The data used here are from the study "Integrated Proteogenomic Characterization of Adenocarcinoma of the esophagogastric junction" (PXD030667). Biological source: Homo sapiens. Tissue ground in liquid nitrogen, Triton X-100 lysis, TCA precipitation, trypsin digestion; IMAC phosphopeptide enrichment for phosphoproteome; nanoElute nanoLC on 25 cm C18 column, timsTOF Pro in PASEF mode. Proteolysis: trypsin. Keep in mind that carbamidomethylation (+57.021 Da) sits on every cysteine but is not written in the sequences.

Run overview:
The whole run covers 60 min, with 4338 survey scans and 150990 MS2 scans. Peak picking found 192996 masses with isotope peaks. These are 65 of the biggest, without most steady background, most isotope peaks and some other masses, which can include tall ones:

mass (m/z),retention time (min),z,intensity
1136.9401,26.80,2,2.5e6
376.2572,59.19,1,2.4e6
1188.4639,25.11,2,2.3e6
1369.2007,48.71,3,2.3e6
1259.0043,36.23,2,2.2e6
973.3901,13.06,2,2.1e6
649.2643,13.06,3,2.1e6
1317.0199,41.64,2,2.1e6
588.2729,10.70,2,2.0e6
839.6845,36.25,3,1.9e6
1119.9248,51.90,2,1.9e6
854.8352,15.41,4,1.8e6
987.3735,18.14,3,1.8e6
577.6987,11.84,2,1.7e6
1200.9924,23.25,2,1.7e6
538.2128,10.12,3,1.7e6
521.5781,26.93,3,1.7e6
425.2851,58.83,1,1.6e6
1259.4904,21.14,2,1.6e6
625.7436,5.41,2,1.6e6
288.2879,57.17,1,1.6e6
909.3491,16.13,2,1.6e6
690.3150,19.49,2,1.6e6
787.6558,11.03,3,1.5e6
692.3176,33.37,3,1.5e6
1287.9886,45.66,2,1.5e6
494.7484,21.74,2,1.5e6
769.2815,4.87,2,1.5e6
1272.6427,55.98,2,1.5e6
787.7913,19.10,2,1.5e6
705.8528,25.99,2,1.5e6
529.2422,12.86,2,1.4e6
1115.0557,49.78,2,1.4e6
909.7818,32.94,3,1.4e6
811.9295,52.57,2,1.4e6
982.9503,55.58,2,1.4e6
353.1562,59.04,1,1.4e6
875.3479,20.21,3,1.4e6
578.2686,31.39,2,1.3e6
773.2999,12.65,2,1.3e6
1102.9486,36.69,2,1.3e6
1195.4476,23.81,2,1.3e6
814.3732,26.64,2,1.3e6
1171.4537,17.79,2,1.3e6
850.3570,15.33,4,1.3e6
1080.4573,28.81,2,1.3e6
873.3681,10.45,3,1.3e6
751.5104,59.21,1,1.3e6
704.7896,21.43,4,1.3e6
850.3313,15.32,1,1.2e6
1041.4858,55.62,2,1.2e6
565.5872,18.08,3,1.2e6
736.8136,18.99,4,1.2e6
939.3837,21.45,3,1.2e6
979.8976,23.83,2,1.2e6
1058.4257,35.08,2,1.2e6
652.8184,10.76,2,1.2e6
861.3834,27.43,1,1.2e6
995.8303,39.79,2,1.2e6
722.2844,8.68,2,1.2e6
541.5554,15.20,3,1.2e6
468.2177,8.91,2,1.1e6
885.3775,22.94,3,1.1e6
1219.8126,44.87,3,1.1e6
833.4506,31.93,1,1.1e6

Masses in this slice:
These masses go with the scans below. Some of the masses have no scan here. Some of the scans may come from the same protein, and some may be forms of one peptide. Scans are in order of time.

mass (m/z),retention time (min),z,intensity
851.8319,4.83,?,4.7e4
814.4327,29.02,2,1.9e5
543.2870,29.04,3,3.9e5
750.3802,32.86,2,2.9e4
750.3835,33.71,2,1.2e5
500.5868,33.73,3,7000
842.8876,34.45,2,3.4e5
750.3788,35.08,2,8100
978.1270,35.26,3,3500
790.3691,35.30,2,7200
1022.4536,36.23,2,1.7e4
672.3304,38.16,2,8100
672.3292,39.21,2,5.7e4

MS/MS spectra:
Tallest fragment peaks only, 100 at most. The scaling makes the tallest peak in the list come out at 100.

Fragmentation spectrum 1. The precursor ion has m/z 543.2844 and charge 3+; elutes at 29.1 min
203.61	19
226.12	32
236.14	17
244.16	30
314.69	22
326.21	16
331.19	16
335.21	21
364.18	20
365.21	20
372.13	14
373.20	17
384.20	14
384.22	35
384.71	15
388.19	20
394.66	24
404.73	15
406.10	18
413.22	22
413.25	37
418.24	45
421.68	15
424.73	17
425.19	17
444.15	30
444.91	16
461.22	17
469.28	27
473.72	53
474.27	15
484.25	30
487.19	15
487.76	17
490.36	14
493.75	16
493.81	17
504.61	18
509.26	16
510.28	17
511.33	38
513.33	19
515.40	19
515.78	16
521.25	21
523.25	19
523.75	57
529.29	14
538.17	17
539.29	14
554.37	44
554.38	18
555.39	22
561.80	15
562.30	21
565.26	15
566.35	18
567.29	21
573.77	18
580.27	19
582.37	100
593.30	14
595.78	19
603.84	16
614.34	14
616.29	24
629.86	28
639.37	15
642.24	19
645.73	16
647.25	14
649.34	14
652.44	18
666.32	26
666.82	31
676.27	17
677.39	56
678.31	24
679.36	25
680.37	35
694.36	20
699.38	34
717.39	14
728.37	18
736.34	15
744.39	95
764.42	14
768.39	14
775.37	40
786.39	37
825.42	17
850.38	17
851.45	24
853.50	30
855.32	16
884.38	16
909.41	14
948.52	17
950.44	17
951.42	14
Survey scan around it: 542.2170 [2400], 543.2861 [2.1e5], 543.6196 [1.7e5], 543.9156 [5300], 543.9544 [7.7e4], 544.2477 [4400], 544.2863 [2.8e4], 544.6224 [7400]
Explained peaks:
* 244.16 = y2 +PK
* 511.33 = y5 +PGL
* 678.31 = y6 +S[+79.9663]
* 775.37 = y7 +P
* 388.19 = y7²⁺
* 523.75 = y10²⁺ +PSS
* 469.28 = b4
* 582.37 = b5 +L
* 853.50 = b8 +PSS
* 677.39 = y7-H3PO4
* 764.42 = y8-H3PO4
* 851.45 = y9-H3PO4
* 948.52 = y10-H3PO4
* 418.24 = b8-H2O²⁺
* 510.28 = b10-H3PO4²⁺
* 365.21 = internal PGLP
Putative peptide: KRPSLPSSPS[+79.9663]PGLPK
Estimated probability: 0.90
Not ruled out: KRPSLPSS[+79.9663]PSPGLPK, probability 0.05
Protein: Transforming growth factor beta-1-induced transcript 1 protein (TGFB1I1, O43294)

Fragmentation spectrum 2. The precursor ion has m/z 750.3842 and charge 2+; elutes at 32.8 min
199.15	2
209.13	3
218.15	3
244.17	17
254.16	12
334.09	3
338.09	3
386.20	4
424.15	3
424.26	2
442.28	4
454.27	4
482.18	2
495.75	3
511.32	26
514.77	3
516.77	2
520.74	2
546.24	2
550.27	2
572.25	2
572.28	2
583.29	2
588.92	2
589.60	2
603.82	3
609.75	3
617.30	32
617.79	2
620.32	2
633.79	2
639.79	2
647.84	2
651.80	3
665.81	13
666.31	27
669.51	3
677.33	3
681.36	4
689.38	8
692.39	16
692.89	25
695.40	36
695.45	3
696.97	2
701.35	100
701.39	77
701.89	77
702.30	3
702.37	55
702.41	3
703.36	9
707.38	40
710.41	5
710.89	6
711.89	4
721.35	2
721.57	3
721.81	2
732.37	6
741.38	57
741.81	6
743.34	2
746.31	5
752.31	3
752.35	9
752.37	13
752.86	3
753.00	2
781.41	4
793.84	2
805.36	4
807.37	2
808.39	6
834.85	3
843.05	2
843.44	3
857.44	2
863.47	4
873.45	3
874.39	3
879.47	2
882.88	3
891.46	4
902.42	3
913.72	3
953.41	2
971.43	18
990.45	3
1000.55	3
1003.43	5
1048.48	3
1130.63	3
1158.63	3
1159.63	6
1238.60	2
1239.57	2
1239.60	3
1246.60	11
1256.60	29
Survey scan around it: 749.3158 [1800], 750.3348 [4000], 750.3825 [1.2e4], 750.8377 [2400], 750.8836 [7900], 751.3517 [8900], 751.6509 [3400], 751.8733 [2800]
Explained peaks:
* 244.17 = y2 +PK
* 511.32 = y5 +PGL
* 695.40 = y7 +PS
* 1246.60 = y12
* 254.16 = b2 +RP
* 454.27 = b4 +SL
* 805.36 = b7 +PS[+79.9663]S
* 902.42 = b8 +P
* 1256.60 = b12
* 677.33 = b13²⁺ +P
* 707.38 = b7-H3PO4
* 891.46 = b9-H3PO4
* 971.43 = b9-H2O
* 1158.63 = b12-H3PO4
* 1238.60 = b12-H2O
* 1239.57 = b12-NH3
* 701.39 = precursor-H3PO4²⁺
* 741.38 = precursor-H2O²⁺
* 701.89 = precursor-H3PO4²⁺+i
* 1239.60 = b12-H2O+i
Putative peptide: RPSLPS[+79.9663]SPSPGLPK
Estimated probability: 0.60
Not ruled out: RPSLPSS[+79.9663]PSPGLPK, probability 0.40
Protein: Transforming growth factor beta-1-induced transcript 1 protein (TGFB1I1, O43294)

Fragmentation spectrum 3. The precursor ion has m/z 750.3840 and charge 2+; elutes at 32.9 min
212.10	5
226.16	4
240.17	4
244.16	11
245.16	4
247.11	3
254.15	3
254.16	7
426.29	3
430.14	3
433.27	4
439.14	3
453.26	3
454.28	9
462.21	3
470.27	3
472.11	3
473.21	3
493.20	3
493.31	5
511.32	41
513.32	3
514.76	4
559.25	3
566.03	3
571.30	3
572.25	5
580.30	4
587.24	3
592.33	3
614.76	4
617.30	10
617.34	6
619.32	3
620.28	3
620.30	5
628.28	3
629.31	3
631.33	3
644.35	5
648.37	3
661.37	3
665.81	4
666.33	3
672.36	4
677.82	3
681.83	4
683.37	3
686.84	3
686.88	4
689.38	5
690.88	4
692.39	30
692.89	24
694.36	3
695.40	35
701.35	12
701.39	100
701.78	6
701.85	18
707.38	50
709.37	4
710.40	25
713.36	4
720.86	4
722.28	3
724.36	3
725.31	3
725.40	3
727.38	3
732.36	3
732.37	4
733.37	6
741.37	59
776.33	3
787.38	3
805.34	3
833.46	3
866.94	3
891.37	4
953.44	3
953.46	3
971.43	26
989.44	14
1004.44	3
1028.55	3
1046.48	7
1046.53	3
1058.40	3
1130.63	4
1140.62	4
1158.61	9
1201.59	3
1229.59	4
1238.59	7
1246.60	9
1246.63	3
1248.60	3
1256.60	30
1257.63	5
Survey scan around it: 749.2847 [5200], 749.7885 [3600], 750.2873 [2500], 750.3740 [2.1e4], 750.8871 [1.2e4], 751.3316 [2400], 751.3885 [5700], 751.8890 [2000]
Compared with scan 1, the neutral mass is about 128.08 Da lighter. Recurring here: scan 1's y2 and y5. Shifted by that mass: that scan's b5 to 454.28 (b4 here).
Explained peaks:
* 244.16 = y2 +PK
* 511.32 = y5 +PGL
* 695.40 = y7 +PS
* 1046.48 = y10 +PSS[+79.9663]
* 580.30 = y11²⁺ +L
* 1246.60 = y12 +S
* 254.16 = b2 +RP
* 454.28 = b4 +SL
* 805.34 = b7 +PSS[+79.9663]
* 989.44 = b9 +PS
* 572.25 = b11²⁺ +PG
* 1256.60 = b12 +L
* 226.16 = y2-H2O
* 1229.59 = y12-NH3
* 707.38 = b7-H3PO4
* 971.43 = b9-H2O
* 1158.61 = b12-H3PO4
* 1238.59 = b12-H2O
* 620.30 = b12-NH3²⁺
* 701.39 = precursor-H3PO4²⁺
* 741.37 = precursor-H2O²⁺
Putative peptide: RPSLPSS[+79.9663]PSPGLPK
Estimated probability: 0.55
Not ruled out: RPSLPS[+79.9663]SPSPGLPK, probability 0.40
Protein: Transforming growth factor beta-1-induced transcript 1 protein (TGFB1I1, O43294)

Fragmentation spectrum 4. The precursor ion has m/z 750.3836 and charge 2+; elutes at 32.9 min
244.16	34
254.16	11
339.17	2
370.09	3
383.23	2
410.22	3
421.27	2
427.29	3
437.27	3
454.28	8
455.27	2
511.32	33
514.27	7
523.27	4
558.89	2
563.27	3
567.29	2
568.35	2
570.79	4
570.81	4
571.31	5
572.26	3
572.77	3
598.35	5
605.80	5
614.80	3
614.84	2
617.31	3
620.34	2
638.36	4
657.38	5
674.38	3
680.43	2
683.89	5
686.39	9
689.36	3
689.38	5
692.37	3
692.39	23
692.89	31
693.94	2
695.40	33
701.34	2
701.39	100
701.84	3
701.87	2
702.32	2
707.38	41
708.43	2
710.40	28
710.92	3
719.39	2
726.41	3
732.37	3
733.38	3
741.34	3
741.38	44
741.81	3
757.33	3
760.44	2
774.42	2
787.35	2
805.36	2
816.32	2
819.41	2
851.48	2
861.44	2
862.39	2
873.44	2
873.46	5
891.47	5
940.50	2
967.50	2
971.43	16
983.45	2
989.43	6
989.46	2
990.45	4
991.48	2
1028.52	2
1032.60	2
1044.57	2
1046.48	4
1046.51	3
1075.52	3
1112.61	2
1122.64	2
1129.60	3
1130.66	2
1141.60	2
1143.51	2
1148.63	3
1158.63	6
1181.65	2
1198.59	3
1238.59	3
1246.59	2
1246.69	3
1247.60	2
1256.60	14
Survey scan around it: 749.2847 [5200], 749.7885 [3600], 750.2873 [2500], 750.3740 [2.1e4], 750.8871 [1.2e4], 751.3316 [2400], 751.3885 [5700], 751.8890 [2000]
Compared with scan 1, the neutral mass is about 128.08 Da lighter. Shared peaks include scan 1's y2 and y5. Moved by the same mass: scan 1's b5 to 454.28 (b4 here).
Explained peaks:
* 244.16 = y2 +PK
* 511.32 = y5 +PGL
* 598.35 = y6 +S
* 695.40 = y7 +P
* 862.39 = y8 +S[+79.9663]
* 1046.48 = y10 +PS
* 1246.59 = y12 +SL
* 254.16 = b2 +RP
* 454.28 = b4 +SL
* 638.36 = b6 +PS
* 805.36 = b7 +S[+79.9663]
* 989.46 = b9 +PS
* 1143.51 = b11 +PG
* 572.26 = b11²⁺
* 1256.60 = b12 +L
* 1148.63 = y12-H3PO4
* 614.80 = y12-H2O²⁺
* 707.38 = b7-H3PO4
* 787.35 = b7-H2O
* 891.47 = b9-H3PO4
* 971.43 = b9-H2O
* 523.27 = b11-H3PO4²⁺
* 563.27 = b11-H2O²⁺
* 1158.63 = b12-H3PO4
* 1238.59 = b12-H2O
* 701.39 = precursor-H3PO4²⁺
* 741.38 = precursor-H2O²⁺
* 339.17 = internal PSPG
* 572.77 = b11²⁺+i
* 1247.60 = y12+i
Putative peptide: RPSLPSS[+79.9663]PSPGLPK
Estimated probability: 0.95
Protein: Transforming growth factor beta-1-induced transcript 1 protein (TGFB1I1, O43294)

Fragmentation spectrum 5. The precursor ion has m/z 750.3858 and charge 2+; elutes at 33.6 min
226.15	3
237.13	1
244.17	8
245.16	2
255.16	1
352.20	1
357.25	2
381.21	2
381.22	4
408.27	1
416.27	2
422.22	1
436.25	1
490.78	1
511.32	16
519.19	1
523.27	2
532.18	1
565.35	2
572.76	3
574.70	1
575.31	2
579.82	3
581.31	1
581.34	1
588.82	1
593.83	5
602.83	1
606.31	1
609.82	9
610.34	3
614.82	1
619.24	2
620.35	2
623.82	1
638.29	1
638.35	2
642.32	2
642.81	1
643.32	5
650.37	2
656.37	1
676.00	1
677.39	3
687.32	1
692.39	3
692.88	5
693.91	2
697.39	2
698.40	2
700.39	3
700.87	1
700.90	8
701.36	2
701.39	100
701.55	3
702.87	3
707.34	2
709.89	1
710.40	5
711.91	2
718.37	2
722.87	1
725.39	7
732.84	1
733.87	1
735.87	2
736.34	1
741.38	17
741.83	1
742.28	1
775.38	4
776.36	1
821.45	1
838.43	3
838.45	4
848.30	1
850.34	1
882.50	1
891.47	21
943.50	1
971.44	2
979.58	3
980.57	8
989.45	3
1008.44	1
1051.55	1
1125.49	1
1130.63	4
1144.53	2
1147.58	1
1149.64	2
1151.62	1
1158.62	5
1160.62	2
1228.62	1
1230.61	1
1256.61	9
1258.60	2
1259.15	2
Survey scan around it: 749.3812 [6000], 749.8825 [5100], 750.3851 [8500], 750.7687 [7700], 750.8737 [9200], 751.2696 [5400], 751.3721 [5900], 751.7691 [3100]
Same precursor as scan 4. A modification may sit on another residue here, which would move the fragments between the two sites. The peaks in common include scan 4's b9, b12, y2 and y5.
Explained peaks:
* 244.17 = y2 +PK
* 357.25 = y3 +L
* 511.32 = y5 +PG
* 775.38 = y7 +PS[+79.9663]
* 725.39 = b7
* 989.45 = b9 +PS[+79.9663]
* 1256.61 = b12 +PGL
* 677.39 = y7-H3PO4
* 237.13 = b2-NH3
* 620.35 = b6-H2O
* 891.47 = b9-H3PO4
* 971.44 = b9-H2O
* 1158.62 = b12-H3PO4
* 579.82 = b12-H3PO4²⁺
* 701.39 = precursor-H3PO4²⁺
* 741.38 = precursor-H2O²⁺
Putative peptide: RPSLPSSPS[+79.9663]PGLPK
Estimated probability: 0.90
Protein: Transforming growth factor beta-1-induced transcript 1 protein (TGFB1I1, O43294)

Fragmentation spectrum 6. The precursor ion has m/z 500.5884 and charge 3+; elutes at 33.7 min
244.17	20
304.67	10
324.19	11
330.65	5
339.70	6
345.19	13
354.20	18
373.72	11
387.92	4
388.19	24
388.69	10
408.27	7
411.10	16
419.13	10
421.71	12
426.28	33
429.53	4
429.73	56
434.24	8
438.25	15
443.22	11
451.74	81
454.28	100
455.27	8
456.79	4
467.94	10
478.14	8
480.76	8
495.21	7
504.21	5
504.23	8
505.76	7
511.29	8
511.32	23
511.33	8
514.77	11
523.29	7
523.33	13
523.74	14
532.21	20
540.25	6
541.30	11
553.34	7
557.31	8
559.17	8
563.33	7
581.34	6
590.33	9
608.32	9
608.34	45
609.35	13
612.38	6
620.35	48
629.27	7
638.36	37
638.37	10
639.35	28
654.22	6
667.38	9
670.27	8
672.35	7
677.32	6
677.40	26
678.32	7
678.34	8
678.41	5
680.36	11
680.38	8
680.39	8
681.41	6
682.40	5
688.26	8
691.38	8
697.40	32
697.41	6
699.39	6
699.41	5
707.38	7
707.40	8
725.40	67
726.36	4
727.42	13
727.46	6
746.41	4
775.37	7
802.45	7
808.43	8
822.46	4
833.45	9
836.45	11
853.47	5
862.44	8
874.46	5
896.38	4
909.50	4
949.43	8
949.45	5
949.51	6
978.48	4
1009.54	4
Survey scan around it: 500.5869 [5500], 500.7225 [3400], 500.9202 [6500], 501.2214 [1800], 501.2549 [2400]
The same neutral mass as scan 4, at another charge. A modification may sit on another residue here, which would move the fragments between the two sites. Recurring here: that scan's b4, b6, y2 and y5.
Explained peaks:
* 244.17 = y2 +PK
* 511.32 = y5 +PGL
* 678.32 = y6 +S[+79.9663]
* 775.37 = y7 +P
* 388.19 = y7²⁺
* 949.43 = y9 +SS
* 523.74 = y10²⁺ +P
* 454.28 = b4
* 638.36 = b6 +PS
* 725.40 = b7 +S
* 822.46 = b8 +P
* 677.40 = y7-H3PO4
* 620.35 = b6-H2O
* 707.38 = b7-H2O
* 354.20 = b7-H2O²⁺
* 426.28 = a4
* 697.40 = a7
* 467.94 = precursor-H3PO4³⁺
* 419.13 = internal PS[+79.9663]PG
* 532.21 = internal PS[+79.9663]PGL
* 629.27 = internal PS[+79.9663]PGLP
Putative peptide: RPSLPSSPS[+79.9663]PGLPK
Estimated probability: 0.99
Protein: Transforming growth factor beta-1-induced transcript 1 protein (TGFB1I1, O43294)

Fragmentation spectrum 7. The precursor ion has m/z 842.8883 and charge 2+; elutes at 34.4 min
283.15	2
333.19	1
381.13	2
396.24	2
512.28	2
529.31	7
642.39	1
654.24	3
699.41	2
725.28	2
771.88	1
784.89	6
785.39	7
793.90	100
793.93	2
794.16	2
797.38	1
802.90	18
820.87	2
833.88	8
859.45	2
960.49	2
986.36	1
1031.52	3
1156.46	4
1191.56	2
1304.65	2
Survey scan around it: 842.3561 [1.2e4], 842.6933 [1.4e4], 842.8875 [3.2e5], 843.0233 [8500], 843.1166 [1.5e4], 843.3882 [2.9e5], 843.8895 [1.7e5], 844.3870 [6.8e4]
Explained peaks:
* 333.19 = y3 +TGR
* 529.31 = y5 +PV
* 642.39 = y6 +L
* 699.41 = y7 +G
* 859.45 = y8 +C
* 960.49 = y9 +T
* 1031.52 = y10 +A
* 1191.56 = y11 +C
* 1304.65 = y12 +L
* 381.13 = b3 +RGS[+79.9663]
* 654.24 = b5 +LC
* 725.28 = b6 +A
* 986.36 = b8 +TC
* 1156.46 = b10 +GL
* 512.28 = y5-NH3
* 283.15 = b3-H3PO4
* 396.24 = b4-H3PO4
* 793.90 = precursor-H3PO4²⁺
* 833.88 = precursor-H2O²⁺
Putative peptide: RGS[+79.9663]LCATCGLPVTGR
Estimated probability: 0.99
Protein: Transforming growth factor beta-1-induced transcript 1 protein (TGFB1I1, O43294)

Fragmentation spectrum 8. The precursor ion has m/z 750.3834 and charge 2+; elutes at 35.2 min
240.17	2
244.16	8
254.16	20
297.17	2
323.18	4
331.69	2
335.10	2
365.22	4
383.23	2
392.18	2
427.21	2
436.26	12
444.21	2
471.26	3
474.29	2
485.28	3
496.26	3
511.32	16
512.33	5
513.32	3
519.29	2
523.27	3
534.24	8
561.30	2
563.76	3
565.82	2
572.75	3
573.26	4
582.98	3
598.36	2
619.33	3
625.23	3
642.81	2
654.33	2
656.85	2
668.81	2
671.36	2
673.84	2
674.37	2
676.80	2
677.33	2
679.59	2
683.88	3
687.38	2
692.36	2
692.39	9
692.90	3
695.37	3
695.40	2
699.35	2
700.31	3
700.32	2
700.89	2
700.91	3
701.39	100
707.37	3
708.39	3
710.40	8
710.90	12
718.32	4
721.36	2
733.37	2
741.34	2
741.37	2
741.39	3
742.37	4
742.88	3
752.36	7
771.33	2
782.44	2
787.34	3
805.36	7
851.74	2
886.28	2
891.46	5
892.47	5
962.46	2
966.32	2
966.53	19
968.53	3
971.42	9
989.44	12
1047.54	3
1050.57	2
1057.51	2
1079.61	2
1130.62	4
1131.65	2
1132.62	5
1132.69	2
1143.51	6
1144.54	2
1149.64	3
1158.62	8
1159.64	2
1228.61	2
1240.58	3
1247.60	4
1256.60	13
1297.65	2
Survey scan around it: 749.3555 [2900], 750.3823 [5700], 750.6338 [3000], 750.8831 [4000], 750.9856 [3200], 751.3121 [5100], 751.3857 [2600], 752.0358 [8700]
The same precursor as scan 4, but 2 min later. A modification may sit on another residue here, which would move the fragments between the two sites. Shared peaks include scan 4's b7, b9, b11, b12, y2, y5, y6 and y7.
Explained peaks:
* 244.16 = y2 +PK
* 511.32 = y5 +PGL
* 598.36 = y6 +S
* 695.40 = y7 +P
* 782.44 = y8 +S
* 966.53 = y10 +PS
* 1079.61 = y11 +L
* 254.16 = b2 +RP
* 534.24 = b4 +S[+79.9663]L
* 718.32 = b6 +PS
* 805.36 = b7 +S
* 989.44 = b9 +PS
* 1143.51 = b11 +PG
* 1256.60 = b12 +L
* 677.33 = b13²⁺ +P
* 1228.61 = y12-H2O
* 323.18 = b3-H3PO4
* 436.26 = b4-H3PO4
* 700.32 = b6-H2O
* 707.37 = b7-H3PO4
* 787.34 = b7-H2O
* 891.46 = b9-H3PO4
* 971.42 = b9-H2O
* 523.27 = b11-H3PO4²⁺
* 1158.62 = b12-H3PO4
* 668.81 = b13-NH3²⁺
* 701.39 = precursor-H3PO4²⁺
* 741.37 = precursor-H2O²⁺
* 365.22 = internal PGLP
* 892.47 = b9-H3PO4+i
Putative peptide: RPS[+79.9663]LPSSPSPGLPK
Estimated probability: 0.99
Protein: Transforming growth factor beta-1-induced transcript 1 protein (TGFB1I1, O43294)

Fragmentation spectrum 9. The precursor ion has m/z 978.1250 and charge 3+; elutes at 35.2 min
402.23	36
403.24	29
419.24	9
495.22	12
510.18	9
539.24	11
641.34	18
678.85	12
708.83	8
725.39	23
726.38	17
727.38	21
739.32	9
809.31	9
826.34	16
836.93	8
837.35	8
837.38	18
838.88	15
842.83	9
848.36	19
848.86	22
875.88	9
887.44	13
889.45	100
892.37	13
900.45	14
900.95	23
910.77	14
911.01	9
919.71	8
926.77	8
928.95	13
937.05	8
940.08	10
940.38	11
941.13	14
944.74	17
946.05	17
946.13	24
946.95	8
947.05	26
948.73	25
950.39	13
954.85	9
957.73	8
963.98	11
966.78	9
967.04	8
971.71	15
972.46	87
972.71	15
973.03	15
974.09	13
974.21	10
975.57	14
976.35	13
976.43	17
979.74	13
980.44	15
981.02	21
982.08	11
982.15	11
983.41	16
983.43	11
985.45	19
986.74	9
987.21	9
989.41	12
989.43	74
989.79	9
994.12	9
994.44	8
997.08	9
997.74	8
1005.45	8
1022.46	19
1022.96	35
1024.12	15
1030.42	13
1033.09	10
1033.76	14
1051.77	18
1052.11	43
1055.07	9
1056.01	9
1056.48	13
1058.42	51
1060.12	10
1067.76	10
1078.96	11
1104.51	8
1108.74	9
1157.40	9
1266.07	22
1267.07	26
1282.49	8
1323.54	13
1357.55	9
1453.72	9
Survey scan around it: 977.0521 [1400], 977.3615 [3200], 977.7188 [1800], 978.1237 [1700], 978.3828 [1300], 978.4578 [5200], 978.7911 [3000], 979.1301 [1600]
Explained peaks:
* 402.23 = y4
* 725.39 = y7 +PPE
* 892.37 = y8 +S[+79.9663]
* 989.43 = y9 +P
* 495.22 = y9²⁺
* 739.32 = y14²⁺
* 826.34 = y16²⁺ +SS
* 875.88 = y17²⁺ +V
* 1022.46 = y20²⁺ +PPV
* 419.24 = b4
* 889.45 = b9
* 641.34 = b13²⁺
* 900.45 = b18²⁺
* 928.95 = b19²⁺ +G
* 972.46 = b20²⁺ +S
* 1104.51 = b22²⁺ +PS[+79.9663]
* 1266.07 = b25²⁺ +PPE
* 963.98 = b20-NH3²⁺
* 1022.96 = y20²⁺+i
Putative peptide: HLPASGPTQPPVVSSTNEGSPS[+79.9663]PPEPTGK
Estimated probability: 0.80
Not ruled out: anything else, probability 0.20
Protein: Transforming growth factor beta-1-induced transcript 1 protein (TGFB1I1, O43294), if the peptide is right

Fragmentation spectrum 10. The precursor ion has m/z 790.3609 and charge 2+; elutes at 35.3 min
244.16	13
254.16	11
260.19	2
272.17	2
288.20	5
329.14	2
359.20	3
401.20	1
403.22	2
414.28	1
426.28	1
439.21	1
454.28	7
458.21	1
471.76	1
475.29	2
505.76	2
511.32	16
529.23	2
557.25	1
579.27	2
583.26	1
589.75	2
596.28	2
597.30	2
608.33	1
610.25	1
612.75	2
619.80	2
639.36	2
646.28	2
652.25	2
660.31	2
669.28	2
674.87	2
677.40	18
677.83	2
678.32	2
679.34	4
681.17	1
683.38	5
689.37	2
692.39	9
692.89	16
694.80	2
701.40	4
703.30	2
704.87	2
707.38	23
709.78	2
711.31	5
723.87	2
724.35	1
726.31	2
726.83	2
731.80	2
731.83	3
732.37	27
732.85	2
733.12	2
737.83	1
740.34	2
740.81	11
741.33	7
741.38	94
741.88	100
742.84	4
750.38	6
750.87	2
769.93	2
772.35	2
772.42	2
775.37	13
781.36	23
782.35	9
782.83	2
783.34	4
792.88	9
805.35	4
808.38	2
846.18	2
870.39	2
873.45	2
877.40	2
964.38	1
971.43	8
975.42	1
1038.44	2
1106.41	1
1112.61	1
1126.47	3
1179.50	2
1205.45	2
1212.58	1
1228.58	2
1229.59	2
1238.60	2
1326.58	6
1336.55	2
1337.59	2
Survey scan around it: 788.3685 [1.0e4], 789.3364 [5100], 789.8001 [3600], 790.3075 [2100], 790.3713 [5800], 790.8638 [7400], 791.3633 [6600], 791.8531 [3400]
Compared with scan 5, this peptide measures about 79.95 Da heavier. Recurring here: that scan's y2, y5 and y7. Moved by the same mass: that scan's b7 to 805.35, b12 to 1336.55.
Explained peaks:
* 244.16 = y2 +PK
* 511.32 = y5 +PGL
* 678.32 = y6 +S[+79.9663]
* 775.37 = y7 +P
* 1126.47 = y10 +PSS[+79.9663]
* 1326.58 = y12 +SL
* 254.16 = b2 +RP
* 454.28 = b4 +SL
* 805.35 = b7 +PSS[+79.9663]
* 1336.55 = b12
* 660.31 = y6-H2O
* 677.40 = y7-H3PO4
* 1228.58 = y12-H3PO4
* 703.30 = y13-H2O²⁺
* 707.38 = b7-H3PO4
* 971.43 = b9-H3PO4
* 1205.45 = b11-H2O
* 1238.60 = b12-H3PO4
* 619.80 = b12-H3PO4²⁺
* 426.28 = a4
* 741.38 = precursor-H3PO4²⁺
* 781.36 = precursor-H2O²⁺
* 741.88 = precursor-H3PO4²⁺+i
* 1229.59 = y12-H3PO4+i
Putative peptide: RPSLPSS[+79.9663]PS[+79.9663]PGLPK
Estimated probability: 0.65
Not ruled out: RPSLPS[+79.9663]SPS[+79.9663]PGLPK, probability 0.25
Protein: Transforming growth factor beta-1-induced transcript 1 protein (TGFB1I1, O43294)

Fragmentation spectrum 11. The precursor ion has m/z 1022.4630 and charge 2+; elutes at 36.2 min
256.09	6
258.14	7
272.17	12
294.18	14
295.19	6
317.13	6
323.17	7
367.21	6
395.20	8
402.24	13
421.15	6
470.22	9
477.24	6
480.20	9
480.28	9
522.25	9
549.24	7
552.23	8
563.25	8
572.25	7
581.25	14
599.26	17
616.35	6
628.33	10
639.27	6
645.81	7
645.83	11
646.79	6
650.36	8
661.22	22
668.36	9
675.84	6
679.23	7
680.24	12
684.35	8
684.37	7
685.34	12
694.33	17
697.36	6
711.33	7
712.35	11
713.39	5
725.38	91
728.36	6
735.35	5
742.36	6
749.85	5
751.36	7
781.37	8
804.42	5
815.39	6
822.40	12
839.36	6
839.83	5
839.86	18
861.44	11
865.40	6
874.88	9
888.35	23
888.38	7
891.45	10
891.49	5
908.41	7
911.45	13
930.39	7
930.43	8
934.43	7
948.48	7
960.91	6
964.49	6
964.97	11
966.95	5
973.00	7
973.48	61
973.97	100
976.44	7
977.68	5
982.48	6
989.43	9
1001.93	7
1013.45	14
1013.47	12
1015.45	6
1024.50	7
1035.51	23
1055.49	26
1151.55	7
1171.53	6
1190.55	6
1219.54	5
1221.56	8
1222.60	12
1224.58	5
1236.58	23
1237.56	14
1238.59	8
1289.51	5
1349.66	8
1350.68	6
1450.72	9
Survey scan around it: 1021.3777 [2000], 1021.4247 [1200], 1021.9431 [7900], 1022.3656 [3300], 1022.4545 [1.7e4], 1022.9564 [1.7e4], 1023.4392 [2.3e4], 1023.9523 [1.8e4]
Explained peaks:
* 402.24 = y4
* 628.33 = y6 +PE
* 725.38 = y7 +P
* 989.43 = y9 +PS[+79.9663]
* 294.18 = b3 +PPV
* 480.28 = b5 +VS
* 668.36 = b7 +ST
* 911.45 = b9 +NE
* 1055.49 = b11 +GS
* 891.45 = y9-H3PO4
* 1035.51 = y11-H3PO4
* 650.36 = b7-H2O
* 1221.56 = b13-H3PO4
* 973.48 = precursor-H3PO4²⁺
* 1013.47 = precursor-H2O²⁺
* 522.25 = internal PPEPT
* 973.97 = precursor-H3PO4²⁺+i
Putative peptide: PPVVSSTNEGSPS[+79.9663]PPEPTGK
Estimated probability: 0.90
Protein: Transforming growth factor beta-1-induced transcript 1 protein (TGFB1I1, O43294)

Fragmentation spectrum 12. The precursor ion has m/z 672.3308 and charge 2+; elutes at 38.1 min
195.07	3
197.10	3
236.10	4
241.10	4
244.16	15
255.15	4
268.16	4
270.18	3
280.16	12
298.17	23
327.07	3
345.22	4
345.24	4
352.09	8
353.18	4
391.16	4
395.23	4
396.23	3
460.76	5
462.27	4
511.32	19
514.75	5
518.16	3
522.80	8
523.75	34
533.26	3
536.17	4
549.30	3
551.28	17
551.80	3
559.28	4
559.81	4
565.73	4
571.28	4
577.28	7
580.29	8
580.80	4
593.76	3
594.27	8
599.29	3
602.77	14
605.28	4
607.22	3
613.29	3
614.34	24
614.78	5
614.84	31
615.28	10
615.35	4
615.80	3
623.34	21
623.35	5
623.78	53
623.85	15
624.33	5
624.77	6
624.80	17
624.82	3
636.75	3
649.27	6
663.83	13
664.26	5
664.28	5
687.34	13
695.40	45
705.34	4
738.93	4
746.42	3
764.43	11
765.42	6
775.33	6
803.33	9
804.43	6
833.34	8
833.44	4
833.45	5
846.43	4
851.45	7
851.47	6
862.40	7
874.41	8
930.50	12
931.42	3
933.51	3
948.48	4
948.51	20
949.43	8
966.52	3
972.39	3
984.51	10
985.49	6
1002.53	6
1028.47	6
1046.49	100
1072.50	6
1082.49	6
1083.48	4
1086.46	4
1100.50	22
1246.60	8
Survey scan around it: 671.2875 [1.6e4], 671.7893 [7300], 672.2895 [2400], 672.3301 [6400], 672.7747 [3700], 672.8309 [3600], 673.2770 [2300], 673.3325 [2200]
Relative to scan 6, the neutral mass is about 156.10 Da lighter. Shared peaks include scan 6's y2, y5, y9 and y10²⁺. Shifted by that mass: that scan's b4 to 298.17 (b3 here).
Explained peaks:
* 244.16 = y2 +PK
* 511.32 = y5 +PGL
* 695.40 = y7 +PS
* 862.40 = y8 +S[+79.9663]
* 949.43 = y9 +S
* 1046.49 = y10 +P
* 523.75 = y10²⁺
* 580.29 = y11²⁺ +L
* 1246.60 = y12 +S
* 298.17 = b3 +PSL
* 395.23 = b4 +P
* 649.27 = b6 +SS[+79.9663]
* 833.34 = b8 +PS
* 1100.50 = b11 +PGL
* 764.43 = y8-H3PO4
* 851.47 = y9-H3PO4
* 931.42 = y9-H2O
* 948.51 = y10-H3PO4
* 1028.47 = y10-H2O
* 514.75 = y10-H2O²⁺
* 571.28 = y11-H2O²⁺
* 280.16 = b3-H2O
* 551.28 = b6-H3PO4
* 1002.53 = b11-H3PO4
* 1082.49 = b11-H2O
* 270.18 = a3
* 1072.50 = a11
* 623.34 = precursor-H3PO4²⁺
* 663.83 = precursor-NH3²⁺
* 268.16 = internal PGL
* 352.09 = internal PSS[+79.9663]
* 536.17 = internal PSS[+79.9663]PS
* 549.30 = internal PSPGLP
Putative peptide: PSLPSS[+79.9663]PSPGLPK
Estimated probability: 0.98
Protein: Transforming growth factor beta-1-induced transcript 1 protein (TGFB1I1, O43294)

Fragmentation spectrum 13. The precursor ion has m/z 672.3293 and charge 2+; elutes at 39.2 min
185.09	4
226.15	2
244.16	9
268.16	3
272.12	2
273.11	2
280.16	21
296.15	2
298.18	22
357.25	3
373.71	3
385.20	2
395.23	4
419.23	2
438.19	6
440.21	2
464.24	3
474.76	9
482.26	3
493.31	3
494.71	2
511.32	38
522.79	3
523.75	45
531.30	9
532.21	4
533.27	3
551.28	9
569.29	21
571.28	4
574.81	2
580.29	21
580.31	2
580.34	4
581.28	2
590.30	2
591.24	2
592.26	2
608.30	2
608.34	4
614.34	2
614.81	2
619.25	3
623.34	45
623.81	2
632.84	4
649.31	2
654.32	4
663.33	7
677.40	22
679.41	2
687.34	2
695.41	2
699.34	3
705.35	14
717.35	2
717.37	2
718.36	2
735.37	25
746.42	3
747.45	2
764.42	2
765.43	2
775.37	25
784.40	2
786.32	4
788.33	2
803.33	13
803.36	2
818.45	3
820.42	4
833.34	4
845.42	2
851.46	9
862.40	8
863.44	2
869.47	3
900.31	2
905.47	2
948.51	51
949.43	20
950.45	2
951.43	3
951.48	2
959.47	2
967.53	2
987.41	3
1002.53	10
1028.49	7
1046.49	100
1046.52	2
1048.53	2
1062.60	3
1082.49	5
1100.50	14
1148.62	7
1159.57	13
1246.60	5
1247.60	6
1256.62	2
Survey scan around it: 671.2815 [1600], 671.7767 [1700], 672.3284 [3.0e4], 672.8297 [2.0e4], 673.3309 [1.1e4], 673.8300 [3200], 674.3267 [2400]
Same precursor as scan 12. A modification may sit on another residue here, which would move the fragments between the two sites. The peaks in common include scan 12's y2, y5, y8, y9, y10, y10²⁺, y11²⁺ and y12.
Explained peaks:
* 244.16 = y2 +PK
* 357.25 = y3 +L
* 511.32 = y5 +PG
* 775.37 = y7 +PS[+79.9663]
* 862.40 = y8 +S
* 949.43 = y9 +S
* 1046.49 = y10 +P
* 523.75 = y10²⁺
* 1159.57 = y11 +L
* 580.29 = y11²⁺
* 1246.60 = y12 +S
* 623.81 = y12²⁺
* 185.09 = b2 +PS
* 298.18 = b3 +L
* 395.23 = b4 +P
* 482.26 = b5 +S
* 569.29 = b6 +S
* 833.34 = b8 +PS[+79.9663]
* 987.41 = b10 +PG
* 1100.50 = b11 +L
* 580.34 = y6-H3PO4
* 677.40 = y7-H3PO4
* 764.42 = y8-H3PO4
* 851.46 = y9-H3PO4
* 948.51 = y10-H3PO4
* 1028.49 = y10-H2O
* 474.76 = y10-H3PO4²⁺
* 531.30 = y11-H3PO4²⁺
* 571.28 = y11-H2O²⁺
* 1148.62 = y12-H3PO4
* 574.81 = y12-H3PO4²⁺
* 614.81 = y12-H2O²⁺
* 280.16 = b3-H2O
* 464.24 = b5-H2O
* 551.28 = b6-H2O
* 735.37 = b8-H3PO4
* 1002.53 = b11-H3PO4
* 1082.49 = b11-H2O
* 623.34 = precursor-H3PO4²⁺
* 663.33 = precursor-H2O²⁺
* 272.12 = internal PSS
* 1247.60 = y12+i
Putative peptide: PSLPSSPS[+79.9663]PGLPK
Estimated probability: 0.99
Protein: Transforming growth factor beta-1-induced transcript 1 protein (TGFB1I1, O43294)

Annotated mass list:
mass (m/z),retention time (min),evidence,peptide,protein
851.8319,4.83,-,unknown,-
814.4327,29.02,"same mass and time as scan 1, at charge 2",KRPSLPSSPS[+79.9663]PGLPK (site uncertain),TGFB1I1
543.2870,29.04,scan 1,KRPSLPSSPS[+79.9663]PGLPK (site uncertain),TGFB1I1
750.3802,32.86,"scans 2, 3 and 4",RPSLPSS[+79.9663]PSPGLPK,TGFB1I1
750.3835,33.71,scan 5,RPSLPSSPS[+79.9663]PGLPK,TGFB1I1
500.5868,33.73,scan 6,RPSLPSSPS[+79.9663]PGLPK,TGFB1I1
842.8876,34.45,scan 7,RGS[+79.9663]LCATCGLPVTGR,TGFB1I1
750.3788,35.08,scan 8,RPS[+79.9663]LPSSPSPGLPK,TGFB1I1
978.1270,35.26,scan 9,HLPASGPTQPPVVSSTNEGSPS[+79.9663]PPEPTGK (uncertain),"TGFB1I1, if the peptide is right"
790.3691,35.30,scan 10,RPSLPSS[+79.9663]PS[+79.9663]PGLPK (site uncertain),TGFB1I1
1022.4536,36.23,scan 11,PPVVSSTNEGSPS[+79.9663]PPEPTGK,TGFB1I1
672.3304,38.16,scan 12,PSLPSS[+79.9663]PSPGLPK,TGFB1I1
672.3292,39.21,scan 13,PSLPSSPS[+79.9663]PGLPK,TGFB1I1

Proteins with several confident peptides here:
- Scans 1, 2, 3, 4, 5, 6, 7, 8, 10, 11, 12 and 13: 5 peptides of Transforming growth factor beta-1-induced transcript 1 protein (TGFB1I1, O43294). These scans cover residues 134-148, 182-201 and 401-415 of its 461 residues. Scan 9 may belong here too.